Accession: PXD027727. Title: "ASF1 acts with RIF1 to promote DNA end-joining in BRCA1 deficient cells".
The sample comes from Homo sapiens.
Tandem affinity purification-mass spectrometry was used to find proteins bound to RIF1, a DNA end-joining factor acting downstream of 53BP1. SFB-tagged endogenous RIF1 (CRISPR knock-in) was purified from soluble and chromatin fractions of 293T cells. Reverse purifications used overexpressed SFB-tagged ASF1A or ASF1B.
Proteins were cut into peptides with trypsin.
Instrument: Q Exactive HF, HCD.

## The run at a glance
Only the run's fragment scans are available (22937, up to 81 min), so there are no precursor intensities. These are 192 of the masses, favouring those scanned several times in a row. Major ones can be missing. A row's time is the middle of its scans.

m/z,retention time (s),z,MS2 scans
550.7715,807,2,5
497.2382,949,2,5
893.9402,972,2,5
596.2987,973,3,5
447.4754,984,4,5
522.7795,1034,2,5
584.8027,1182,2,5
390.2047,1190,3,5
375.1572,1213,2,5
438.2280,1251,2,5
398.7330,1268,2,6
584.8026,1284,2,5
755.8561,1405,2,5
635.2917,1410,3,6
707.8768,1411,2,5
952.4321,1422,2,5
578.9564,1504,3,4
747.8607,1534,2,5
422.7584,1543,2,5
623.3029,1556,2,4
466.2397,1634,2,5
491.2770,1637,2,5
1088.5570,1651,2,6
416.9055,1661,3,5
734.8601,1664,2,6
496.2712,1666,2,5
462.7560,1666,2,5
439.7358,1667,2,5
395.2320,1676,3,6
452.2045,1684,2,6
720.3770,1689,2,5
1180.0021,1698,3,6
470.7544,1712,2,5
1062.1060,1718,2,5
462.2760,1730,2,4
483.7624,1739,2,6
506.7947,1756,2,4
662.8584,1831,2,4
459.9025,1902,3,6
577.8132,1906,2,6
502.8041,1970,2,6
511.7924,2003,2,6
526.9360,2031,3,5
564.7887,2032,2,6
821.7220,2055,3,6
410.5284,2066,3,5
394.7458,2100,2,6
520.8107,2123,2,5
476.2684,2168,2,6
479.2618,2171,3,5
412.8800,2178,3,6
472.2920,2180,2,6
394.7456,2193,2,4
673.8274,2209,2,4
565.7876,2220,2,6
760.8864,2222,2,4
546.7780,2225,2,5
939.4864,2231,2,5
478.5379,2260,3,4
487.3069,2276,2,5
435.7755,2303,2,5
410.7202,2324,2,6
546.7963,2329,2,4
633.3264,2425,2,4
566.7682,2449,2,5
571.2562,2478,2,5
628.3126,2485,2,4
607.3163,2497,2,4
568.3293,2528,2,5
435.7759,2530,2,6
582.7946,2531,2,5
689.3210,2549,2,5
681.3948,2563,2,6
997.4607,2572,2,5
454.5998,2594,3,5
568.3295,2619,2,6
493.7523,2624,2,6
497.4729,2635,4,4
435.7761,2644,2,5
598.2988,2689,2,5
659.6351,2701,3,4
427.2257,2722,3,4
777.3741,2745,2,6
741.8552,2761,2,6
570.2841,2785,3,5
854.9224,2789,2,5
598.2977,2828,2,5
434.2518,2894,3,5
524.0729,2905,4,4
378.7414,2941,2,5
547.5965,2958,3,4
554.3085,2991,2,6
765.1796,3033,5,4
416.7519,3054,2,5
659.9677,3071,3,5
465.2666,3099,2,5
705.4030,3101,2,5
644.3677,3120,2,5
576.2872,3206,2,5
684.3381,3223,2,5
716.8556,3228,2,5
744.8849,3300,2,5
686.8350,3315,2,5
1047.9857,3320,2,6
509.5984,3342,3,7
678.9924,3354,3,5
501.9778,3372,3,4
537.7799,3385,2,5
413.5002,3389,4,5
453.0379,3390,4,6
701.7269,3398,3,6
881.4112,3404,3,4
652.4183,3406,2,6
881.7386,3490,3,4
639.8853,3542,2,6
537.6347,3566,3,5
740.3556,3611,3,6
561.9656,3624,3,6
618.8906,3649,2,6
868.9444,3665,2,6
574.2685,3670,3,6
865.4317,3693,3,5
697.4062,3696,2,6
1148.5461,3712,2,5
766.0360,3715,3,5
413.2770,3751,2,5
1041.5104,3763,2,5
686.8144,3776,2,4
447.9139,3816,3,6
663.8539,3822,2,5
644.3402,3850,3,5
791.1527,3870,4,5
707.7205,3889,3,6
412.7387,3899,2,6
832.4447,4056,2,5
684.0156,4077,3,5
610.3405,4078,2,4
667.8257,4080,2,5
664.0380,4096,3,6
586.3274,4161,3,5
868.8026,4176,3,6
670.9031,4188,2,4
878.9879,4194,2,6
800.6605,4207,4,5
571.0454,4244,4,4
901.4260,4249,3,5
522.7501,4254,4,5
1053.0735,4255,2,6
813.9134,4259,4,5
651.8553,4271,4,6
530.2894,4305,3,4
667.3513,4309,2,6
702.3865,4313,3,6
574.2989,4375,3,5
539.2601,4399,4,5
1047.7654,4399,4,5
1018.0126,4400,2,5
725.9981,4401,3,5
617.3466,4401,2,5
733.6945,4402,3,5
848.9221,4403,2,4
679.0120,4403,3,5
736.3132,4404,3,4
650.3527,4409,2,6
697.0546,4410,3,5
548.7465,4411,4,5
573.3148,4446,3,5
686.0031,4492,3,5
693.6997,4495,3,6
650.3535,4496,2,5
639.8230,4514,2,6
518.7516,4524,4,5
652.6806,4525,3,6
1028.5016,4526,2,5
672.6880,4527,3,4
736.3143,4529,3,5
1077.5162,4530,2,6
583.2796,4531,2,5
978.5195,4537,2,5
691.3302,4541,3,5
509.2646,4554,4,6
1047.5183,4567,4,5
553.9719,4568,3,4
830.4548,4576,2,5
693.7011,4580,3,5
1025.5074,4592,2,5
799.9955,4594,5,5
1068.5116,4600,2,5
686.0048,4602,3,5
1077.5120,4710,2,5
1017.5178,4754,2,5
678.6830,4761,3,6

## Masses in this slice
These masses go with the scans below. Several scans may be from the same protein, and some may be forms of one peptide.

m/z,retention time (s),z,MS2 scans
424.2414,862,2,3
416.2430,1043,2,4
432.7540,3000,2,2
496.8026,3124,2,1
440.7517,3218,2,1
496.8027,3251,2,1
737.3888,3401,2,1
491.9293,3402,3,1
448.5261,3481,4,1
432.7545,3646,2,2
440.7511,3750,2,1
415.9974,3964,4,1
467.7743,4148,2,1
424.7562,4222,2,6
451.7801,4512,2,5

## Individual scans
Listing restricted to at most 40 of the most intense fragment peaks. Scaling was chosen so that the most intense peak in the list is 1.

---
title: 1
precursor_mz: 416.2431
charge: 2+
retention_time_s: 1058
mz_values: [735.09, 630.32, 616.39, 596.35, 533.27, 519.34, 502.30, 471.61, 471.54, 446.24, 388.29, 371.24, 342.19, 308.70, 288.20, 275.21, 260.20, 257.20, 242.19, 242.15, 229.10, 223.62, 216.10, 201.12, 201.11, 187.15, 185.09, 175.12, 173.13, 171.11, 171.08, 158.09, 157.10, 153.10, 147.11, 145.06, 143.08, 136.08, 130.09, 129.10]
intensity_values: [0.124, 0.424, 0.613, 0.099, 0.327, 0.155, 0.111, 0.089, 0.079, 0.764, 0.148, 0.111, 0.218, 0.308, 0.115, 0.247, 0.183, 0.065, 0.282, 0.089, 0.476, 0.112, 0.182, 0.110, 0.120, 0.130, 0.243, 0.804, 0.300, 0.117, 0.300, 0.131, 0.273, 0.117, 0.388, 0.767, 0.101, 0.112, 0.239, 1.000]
Ranking:
1. SGAPMIKK (secure)
Ions assigned: 147.11 [y1] | 275.21 [y2] | 388.29 [y3] | 519.34 [y4] | 616.39 [y5] | 308.70 [y5++] | 145.06 [b2] | 216.10 [b3] | 129.10 [y1-H2O] | 130.09 [y1-NH3] | 257.20 [y2-H2O] | 342.19 [int. PMI]

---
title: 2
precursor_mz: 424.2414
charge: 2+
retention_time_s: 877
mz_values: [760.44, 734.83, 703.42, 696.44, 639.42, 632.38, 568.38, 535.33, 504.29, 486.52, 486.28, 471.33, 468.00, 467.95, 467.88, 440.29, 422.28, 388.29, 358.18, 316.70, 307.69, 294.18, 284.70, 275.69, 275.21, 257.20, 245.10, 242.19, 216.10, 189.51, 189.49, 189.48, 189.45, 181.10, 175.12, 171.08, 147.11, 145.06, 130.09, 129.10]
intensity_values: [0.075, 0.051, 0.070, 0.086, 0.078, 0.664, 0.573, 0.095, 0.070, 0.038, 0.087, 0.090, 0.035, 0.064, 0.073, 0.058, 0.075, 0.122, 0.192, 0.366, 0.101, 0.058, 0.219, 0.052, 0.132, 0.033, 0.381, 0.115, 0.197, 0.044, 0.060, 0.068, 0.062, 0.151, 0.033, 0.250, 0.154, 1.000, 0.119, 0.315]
Relative to scan 1, this peptide measures about 16.00 Da heavier. Recurring here: scan 1's b2, b3, y1, y2 and y3. Moved by the same mass, divided by the ion's charge: scan 1's y4 to 535.33, y5 to 632.38, y5++ to 316.70.
Ranking:
1. SGAPM(+15.99)IKK (secure)
Ions assigned: 147.11 [y1] | 275.21 [y2] | 388.29 [y3] | 535.33 [y4] | 632.38 [y5] | 316.70 [y5++] | 703.42 [y6] | 760.44 [y7] | 145.06 [b2] | 216.10 [b3] | 129.10 [y1-H2O] | 130.09 [y1-NH3] | 257.20 [y2-H2O] | 471.33 [y4-CH4SO] | 568.38 [y5-CH4SO] | 284.70 [y5-CH4SO++] | 639.42 [y6-CH4SO] | 696.44 [y7-CH4SO] | 242.19 [int. IK] | 245.10 [int. PM(+15.99)] | 358.18 [int. PM(+15.99)I] | 486.28 [int. PM(+15.99)IK]

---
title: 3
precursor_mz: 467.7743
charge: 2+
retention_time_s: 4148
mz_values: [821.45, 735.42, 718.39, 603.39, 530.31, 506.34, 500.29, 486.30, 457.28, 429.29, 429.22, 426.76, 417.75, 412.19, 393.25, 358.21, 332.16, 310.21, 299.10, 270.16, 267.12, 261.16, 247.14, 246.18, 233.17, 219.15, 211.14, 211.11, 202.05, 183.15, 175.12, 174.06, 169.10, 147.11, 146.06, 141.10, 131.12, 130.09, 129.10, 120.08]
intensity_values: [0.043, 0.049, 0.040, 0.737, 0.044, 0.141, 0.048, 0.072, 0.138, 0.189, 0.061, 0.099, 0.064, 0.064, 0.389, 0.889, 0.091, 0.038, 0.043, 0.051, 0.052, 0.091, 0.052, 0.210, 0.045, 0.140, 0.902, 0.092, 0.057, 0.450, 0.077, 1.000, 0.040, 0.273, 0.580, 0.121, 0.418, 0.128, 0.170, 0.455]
Ranking:
1. LW(+31.99)PLFVK (probable)
Ions assigned: 147.11 [y1] | 246.18 [y2] | 393.25 [y3] | 506.34 [y4] | 603.39 [y5] | 821.45 [y6] | 332.16 [b2] | 429.22 [b3] | 129.10 [y1-H2O] | 130.09 [y1-NH3] | 358.21 [int. PLF] | 457.28 [int. PLFV] | 120.08 [imm F]

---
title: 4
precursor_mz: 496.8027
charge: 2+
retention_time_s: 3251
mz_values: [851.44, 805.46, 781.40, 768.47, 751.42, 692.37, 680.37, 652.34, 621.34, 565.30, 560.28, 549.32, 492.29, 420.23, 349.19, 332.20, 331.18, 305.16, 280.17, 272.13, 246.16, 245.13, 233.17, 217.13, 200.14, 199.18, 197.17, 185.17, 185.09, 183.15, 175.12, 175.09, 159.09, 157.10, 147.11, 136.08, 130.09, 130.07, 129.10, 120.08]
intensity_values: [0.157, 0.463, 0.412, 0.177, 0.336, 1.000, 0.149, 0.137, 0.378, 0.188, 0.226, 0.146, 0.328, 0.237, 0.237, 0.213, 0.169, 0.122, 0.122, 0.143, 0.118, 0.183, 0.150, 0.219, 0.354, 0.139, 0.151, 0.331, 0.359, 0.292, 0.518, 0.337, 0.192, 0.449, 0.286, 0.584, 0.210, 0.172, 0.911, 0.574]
Ranking:
1. KIAFIAW(+15.99)K (favoured)
Ions assigned: 147.11 [y1] | 349.19 [y2] | 420.23 [y3] | 751.42 [y6] | 129.10 [y1-H2O] | 130.09 [y1-NH3] | 331.18 [y2-H2O] | 120.08 [imm F] | 159.09 [imm W]

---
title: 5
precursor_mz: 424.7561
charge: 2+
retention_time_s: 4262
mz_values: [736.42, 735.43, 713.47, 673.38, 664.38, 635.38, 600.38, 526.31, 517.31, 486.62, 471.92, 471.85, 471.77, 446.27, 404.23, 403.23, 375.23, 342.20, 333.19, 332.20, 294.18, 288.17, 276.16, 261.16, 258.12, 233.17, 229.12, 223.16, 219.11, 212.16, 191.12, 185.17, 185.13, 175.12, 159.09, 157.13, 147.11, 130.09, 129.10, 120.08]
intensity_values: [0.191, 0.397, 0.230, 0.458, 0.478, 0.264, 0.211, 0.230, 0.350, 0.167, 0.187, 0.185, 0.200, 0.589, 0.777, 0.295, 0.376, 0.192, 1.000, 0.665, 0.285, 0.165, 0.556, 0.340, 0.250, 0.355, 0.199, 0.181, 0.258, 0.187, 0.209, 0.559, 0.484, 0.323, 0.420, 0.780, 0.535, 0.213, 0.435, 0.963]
Ranking:
1. IAFIAWK (secure)
Ions assigned: 147.11 [y1] | 333.19 [y2] | 404.23 [y3] | 517.31 [y4] | 664.38 [y5] | 185.13 [b2] | 332.20 [b3] | 129.10 [y1-H2O] | 130.09 [y1-NH3] | 157.13 [a2] | 191.12 [int. AF-CO] | 219.11 [int. AF] | 233.17 [int. FI-CO] | 258.12 [int. AW] | 261.16 [int. FI] | 403.23 [int. AFIA] | 120.08 [imm F] | 159.09 [imm W]

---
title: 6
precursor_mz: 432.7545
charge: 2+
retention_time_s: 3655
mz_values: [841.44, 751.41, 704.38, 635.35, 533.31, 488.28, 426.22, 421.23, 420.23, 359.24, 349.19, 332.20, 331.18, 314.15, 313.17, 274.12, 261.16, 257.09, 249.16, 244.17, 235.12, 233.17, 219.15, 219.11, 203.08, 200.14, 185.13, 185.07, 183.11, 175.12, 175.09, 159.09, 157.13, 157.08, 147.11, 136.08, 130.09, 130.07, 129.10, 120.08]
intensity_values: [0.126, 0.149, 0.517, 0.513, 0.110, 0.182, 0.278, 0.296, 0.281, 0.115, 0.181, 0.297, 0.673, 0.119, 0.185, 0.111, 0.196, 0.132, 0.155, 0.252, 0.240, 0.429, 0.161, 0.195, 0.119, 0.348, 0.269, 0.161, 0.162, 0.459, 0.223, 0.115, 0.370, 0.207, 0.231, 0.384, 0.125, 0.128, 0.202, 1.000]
Relative to scan 5, this peptide measures about 16.00 Da heavier. The peaks in common include scan 5's b2, b3 and y1. Shifted by that mass: scan 5's y2 to 349.19, y3 to 420.23, y4 to 533.31.
Ranking:
1. IAFIAW(+15.99)K (probable)
Ions assigned: 147.11 [y1] | 349.19 [y2] | 420.23 [y3] | 533.31 [y4] | 751.41 [y6] | 185.13 [b2] | 332.20 [b3] | 129.10 [y1-H2O] | 130.09 [y1-NH3] | 331.18 [y2-H2O] | 157.13 [a2] | 120.08 [imm F] | 159.09 [imm W]

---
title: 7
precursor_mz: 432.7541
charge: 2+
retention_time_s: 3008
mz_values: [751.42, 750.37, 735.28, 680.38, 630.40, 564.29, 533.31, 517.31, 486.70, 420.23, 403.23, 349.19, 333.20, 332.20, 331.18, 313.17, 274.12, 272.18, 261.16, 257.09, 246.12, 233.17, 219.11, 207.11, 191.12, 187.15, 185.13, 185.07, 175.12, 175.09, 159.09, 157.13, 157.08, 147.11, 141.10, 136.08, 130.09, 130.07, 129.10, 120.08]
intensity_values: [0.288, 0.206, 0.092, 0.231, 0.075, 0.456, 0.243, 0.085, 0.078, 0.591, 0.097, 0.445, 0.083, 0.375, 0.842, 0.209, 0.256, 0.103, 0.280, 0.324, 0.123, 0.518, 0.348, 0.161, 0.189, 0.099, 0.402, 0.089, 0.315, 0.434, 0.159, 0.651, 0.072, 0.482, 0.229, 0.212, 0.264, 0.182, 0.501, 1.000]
The same precursor as scan 6, but 11 min earlier. Recurring here: that scan's b2, b3, y1, y2, y3, y4 and y6.
Ranking:
1. IAFIAW(+15.99)K (probable)
Ions assigned: 147.11 [y1] | 349.19 [y2] | 420.23 [y3] | 533.31 [y4] | 680.38 [y5] | 751.42 [y6] | 185.13 [b2] | 332.20 [b3] | 129.10 [y1-H2O] | 130.09 [y1-NH3] | 331.18 [y2-H2O] | 157.13 [a2] | 191.12 [int. AF-CO] | 219.11 [int. AF] | 233.17 [int. FI-CO] | 246.12 [int. AW(+15.99)-CO] | 261.16 [int. FI] | 274.12 [int. AW(+15.99)] | 120.08 [imm F] | 159.09 [imm W]

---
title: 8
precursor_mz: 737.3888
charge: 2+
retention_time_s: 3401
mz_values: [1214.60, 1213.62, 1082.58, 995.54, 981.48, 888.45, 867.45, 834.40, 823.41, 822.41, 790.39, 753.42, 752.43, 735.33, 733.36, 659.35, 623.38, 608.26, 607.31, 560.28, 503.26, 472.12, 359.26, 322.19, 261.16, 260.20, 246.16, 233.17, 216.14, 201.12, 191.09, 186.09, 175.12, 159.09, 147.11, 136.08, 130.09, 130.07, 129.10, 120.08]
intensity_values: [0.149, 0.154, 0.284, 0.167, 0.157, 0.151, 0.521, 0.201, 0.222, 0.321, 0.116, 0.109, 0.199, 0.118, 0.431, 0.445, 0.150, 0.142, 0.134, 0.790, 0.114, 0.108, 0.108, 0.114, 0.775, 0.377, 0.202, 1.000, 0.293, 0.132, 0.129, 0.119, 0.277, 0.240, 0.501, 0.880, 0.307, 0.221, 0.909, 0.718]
Ranking:
1. LFMSKN(+0.98)ETYVLK (secure)
Ions assigned: 147.11 [y1] | 260.20 [y2] | 359.26 [y3] | 623.38 [y5] | 752.43 [y6] | 867.45 [y7] | 995.54 [y8] | 1082.58 [y9] | 1213.62 [y10] | 607.31 [y10++] | 261.16 [b2] | 129.10 [y1-H2O] | 130.09 [y1-NH3] | 233.17 [a2] | 216.14 [int. SK] | 120.08 [imm F] | 136.08 [imm Y]

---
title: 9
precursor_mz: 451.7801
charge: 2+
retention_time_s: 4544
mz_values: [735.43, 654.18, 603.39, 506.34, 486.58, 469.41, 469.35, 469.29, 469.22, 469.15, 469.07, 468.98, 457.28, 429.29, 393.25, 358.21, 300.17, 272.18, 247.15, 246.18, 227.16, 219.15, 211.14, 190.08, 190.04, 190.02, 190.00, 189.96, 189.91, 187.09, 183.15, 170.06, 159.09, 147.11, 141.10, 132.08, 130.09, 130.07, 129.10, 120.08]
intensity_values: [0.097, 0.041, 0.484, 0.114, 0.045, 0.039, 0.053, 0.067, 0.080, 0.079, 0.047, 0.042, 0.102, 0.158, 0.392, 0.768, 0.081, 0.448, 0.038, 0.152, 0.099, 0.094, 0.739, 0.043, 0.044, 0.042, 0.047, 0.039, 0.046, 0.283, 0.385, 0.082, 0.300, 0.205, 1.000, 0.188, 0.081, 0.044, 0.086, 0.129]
Compared with scan 3, the neutral mass is about 31.99 Da lighter. Recurring here: scan 3's y1, y2, y3, y4 and y5. Shifted by that mass: scan 3's b2 to 300.17.
Ranking:
1. LWPLFVK (secure)
Ions assigned: 147.11 [y1] | 246.18 [y2] | 393.25 [y3] | 506.34 [y4] | 603.39 [y5] | 300.17 [b2] | 129.10 [y1-H2O] | 130.09 [y1-NH3] | 272.18 [a2] | 358.21 [int. PLF] | 457.28 [int. PLFV] | 120.08 [imm F] | 159.09 [imm W]

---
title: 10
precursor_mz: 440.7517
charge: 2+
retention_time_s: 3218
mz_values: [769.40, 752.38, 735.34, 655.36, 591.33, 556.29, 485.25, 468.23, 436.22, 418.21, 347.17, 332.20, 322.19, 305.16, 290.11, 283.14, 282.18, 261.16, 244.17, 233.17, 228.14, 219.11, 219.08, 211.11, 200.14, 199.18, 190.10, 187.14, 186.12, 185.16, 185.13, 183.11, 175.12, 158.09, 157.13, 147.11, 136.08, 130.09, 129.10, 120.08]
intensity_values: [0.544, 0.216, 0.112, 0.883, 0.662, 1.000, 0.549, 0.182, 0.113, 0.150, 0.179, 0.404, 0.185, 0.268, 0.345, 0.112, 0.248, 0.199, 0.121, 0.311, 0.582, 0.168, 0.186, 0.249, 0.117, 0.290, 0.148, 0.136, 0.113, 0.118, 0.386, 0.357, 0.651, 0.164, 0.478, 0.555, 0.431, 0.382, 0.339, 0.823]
Compared with scan 5, the neutral mass is about 31.99 Da heavier. Recurring here: scan 5's b2, b3 and y1. Moved by the same mass: scan 5's y3 to 436.22.
Ranking:
1. IAFIAW(+31.99)K (probable)
Ions assigned: 147.11 [y1] | 436.22 [y3] | 185.13 [b2] | 332.20 [b3] | 129.10 [y1-H2O] | 130.09 [y1-NH3] | 347.17 [y2-H2O] | 418.21 [y3-H2O] | 157.13 [a2] | 120.08 [imm F]

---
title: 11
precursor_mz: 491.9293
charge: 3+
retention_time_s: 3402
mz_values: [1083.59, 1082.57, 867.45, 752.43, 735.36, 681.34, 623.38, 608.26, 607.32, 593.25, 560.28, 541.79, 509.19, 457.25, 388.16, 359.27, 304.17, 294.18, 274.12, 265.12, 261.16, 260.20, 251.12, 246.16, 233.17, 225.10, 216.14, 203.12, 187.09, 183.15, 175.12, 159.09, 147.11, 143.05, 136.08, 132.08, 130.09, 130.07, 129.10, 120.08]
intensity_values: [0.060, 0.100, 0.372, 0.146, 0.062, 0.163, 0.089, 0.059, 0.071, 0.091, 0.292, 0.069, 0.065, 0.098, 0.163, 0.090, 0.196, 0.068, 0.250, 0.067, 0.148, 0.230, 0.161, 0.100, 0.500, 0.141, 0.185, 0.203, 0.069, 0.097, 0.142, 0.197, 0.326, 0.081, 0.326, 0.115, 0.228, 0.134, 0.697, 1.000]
Same neutral mass as scan 8, at another charge and at about the same time. The peaks in common include scan 8's b2, y1, y2, y3, y5, y6, y7 and y9.
Ranking:
1. LFMSKN(+0.98)ETYVLK (secure)
Ions assigned: 147.11 [y1] | 260.20 [y2] | 359.27 [y3] | 623.38 [y5] | 752.43 [y6] | 867.45 [y7] | 1082.57 [y9] | 541.79 [y9++] | 261.16 [b2] | 304.17 [b5++] | 129.10 [y1-H2O] | 130.09 [y1-NH3] | 233.17 [a2] | 216.14 [int. SK] | 265.12 [int. TY] | 509.19 [int. N(+0.98)ETY] | 120.08 [imm F] | 136.08 [imm Y]

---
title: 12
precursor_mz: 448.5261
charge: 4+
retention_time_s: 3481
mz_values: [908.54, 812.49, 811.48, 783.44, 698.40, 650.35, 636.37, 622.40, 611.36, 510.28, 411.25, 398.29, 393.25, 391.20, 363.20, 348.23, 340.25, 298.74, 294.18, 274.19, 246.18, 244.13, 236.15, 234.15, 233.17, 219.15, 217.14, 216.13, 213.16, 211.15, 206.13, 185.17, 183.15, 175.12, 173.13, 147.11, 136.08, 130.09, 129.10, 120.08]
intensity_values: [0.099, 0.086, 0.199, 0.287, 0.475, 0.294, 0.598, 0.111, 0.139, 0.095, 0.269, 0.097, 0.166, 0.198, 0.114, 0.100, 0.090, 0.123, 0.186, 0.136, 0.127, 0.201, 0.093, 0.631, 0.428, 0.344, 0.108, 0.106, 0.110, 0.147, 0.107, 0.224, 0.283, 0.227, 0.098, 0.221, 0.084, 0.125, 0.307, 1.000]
Ranking:
1. RLKLLMQPLSSIHVR (secure)
Ions assigned: 175.12 [y1] | 274.19 [y2] | 411.25 [y3] | 206.13 [y3++] | 611.36 [y5] | 698.40 [y6] | 811.48 [y7] | 908.54 [y8] | 398.29 [b3] | 510.28 [y9-NH3++]

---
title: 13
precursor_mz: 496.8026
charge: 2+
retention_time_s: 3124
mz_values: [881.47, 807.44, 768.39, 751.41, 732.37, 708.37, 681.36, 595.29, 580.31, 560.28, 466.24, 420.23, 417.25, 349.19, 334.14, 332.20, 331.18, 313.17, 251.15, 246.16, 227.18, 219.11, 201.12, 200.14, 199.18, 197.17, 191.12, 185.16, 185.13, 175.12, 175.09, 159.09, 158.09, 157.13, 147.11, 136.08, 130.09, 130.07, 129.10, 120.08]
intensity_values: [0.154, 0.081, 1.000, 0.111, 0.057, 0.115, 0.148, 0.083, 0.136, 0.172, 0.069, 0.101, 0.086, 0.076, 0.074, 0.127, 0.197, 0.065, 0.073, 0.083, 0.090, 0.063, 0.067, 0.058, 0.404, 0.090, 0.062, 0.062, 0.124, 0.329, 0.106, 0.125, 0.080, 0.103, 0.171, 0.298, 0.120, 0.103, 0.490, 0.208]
Ranking:
1. KIAFIAW(+15.99)K (uncertain)
Ions assigned: 147.11 [y1] | 349.19 [y2] | 420.23 [y3] | 751.41 [y6] | 129.10 [y1-H2O] | 130.09 [y1-NH3] | 331.18 [y2-H2O] | 120.08 [imm F] | 159.09 [imm W]

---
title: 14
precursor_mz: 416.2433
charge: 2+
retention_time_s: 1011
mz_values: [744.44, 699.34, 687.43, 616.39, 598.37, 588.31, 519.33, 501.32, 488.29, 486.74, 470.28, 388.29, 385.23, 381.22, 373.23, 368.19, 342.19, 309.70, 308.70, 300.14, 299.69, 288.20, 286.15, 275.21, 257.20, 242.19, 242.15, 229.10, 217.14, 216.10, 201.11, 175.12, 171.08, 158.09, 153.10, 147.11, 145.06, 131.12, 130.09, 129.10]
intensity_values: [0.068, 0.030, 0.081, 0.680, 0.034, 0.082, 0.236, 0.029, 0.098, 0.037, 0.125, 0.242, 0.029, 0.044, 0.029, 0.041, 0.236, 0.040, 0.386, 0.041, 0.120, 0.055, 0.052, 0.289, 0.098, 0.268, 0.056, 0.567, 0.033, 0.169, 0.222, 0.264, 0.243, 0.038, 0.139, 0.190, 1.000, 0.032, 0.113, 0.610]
Same precursor as scan 1. Shared peaks include that scan's b2, b3, y1, y2, y3, y4, y5 and y5++.
Ranking:
1. SGAPMIKK (secure)
Ions assigned: 147.11 [y1] | 275.21 [y2] | 388.29 [y3] | 519.33 [y4] | 616.39 [y5] | 308.70 [y5++] | 687.43 [y6] | 744.44 [y7] | 145.06 [b2] | 216.10 [b3] | 129.10 [y1-H2O] | 130.09 [y1-NH3] | 257.20 [y2-H2O] | 501.32 [y4-H2O] | 201.11 [int. PM-CO] | 229.10 [int. PM] | 242.19 [int. IK] | 300.14 [int. APM] | 342.19 [int. PMI] | 373.23 [int. MIK] | 470.28 [int. PMIK]

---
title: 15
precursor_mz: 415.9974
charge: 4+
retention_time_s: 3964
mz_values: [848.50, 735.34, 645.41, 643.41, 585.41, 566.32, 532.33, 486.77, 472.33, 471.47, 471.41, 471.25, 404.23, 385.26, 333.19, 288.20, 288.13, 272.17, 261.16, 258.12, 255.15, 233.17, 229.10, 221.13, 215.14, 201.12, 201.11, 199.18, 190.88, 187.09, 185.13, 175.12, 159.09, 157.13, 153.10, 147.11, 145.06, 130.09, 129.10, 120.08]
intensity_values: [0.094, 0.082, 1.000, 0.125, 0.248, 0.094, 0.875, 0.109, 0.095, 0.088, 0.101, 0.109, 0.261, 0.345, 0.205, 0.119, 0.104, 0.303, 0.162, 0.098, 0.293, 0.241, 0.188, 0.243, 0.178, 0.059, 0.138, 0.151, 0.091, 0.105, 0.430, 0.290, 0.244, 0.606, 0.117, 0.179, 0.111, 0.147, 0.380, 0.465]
Compared with scan 5, the neutral mass is about 812.46 Da heavier. Recurring here: that scan's y1, y2 and y3.
Ranking:
1. SGAPMIKKIAFIAWK (probable)
Ions assigned: 147.11 [y1] | 333.19 [y2] | 404.23 [y3] | 848.50 [y7] | 145.06 [b2] | 129.10 [y1-H2O] | 130.09 [y1-NH3] | 120.08 [imm F] | 159.09 [imm W]

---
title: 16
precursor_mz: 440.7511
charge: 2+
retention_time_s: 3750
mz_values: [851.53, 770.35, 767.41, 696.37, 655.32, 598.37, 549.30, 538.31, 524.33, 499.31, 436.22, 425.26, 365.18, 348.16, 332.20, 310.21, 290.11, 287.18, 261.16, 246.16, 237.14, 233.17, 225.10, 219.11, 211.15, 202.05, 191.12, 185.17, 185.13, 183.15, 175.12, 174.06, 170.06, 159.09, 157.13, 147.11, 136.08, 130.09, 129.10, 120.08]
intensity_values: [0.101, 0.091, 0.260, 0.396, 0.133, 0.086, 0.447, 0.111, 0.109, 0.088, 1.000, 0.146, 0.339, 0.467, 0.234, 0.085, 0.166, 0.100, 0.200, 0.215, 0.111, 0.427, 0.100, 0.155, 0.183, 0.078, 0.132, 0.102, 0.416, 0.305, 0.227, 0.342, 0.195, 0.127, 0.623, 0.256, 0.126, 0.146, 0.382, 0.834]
The same precursor as scan 10, but 9 min later. Shared peaks include scan 10's b2, b3, y1 and y3.
Ranking:
1. IAFIAW(+31.99)K (probable)
Ions assigned: 147.11 [y1] | 365.18 [y2] | 436.22 [y3] | 549.30 [y4] | 696.37 [y5] | 767.41 [y6] | 185.13 [b2] | 332.20 [b3] | 129.10 [y1-H2O] | 130.09 [y1-NH3] | 348.16 [y2-NH3] | 157.13 [a2] | 191.12 [int. AF-CO] | 219.11 [int. AF] | 233.17 [int. FI-CO] | 261.16 [int. FI] | 290.11 [int. AW(+31.99)] | 120.08 [imm F] | 159.09 [imm W]

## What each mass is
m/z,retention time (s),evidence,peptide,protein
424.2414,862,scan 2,SGAPM(+15.99)IKK,RIF1
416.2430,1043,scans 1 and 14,SGAPMIKK,RIF1
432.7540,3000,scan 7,IAFIAW(+15.99)K,RIF1
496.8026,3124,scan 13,KIAFIAW(+15.99)K (only a guess),"RIF1, if the peptide is right"
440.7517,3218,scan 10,IAFIAW(+31.99)K,RIF1
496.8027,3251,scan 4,KIAFIAW(+15.99)K (uncertain),"RIF1, if the peptide is right"
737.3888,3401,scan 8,LFMSKN(+0.98)ETYVLK,RIF1
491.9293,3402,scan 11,LFMSKN(+0.98)ETYVLK,RIF1
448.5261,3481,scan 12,RLKLLMQPLSSIHVR,RIF1
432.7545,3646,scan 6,IAFIAW(+15.99)K,RIF1
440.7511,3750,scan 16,IAFIAW(+31.99)K,RIF1
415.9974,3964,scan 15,SGAPMIKKIAFIAWK,RIF1
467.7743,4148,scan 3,LW(+31.99)PLFVK,RIF1
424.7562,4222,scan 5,IAFIAWK,RIF1
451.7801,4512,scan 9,LWPLFVK,RIF1

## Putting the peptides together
- Scans 1, 2, 3, 5, 6, 7, 8, 9, 10, 11, 12, 14, 15 and 16: 6 peptides of Telomere-associated protein RIF1 (RIF1, Q5UIP0). These scans cover residues 240-258, 284-298 and 316-330 of its 2472 residues. Scans 4 and 13 may belong here too.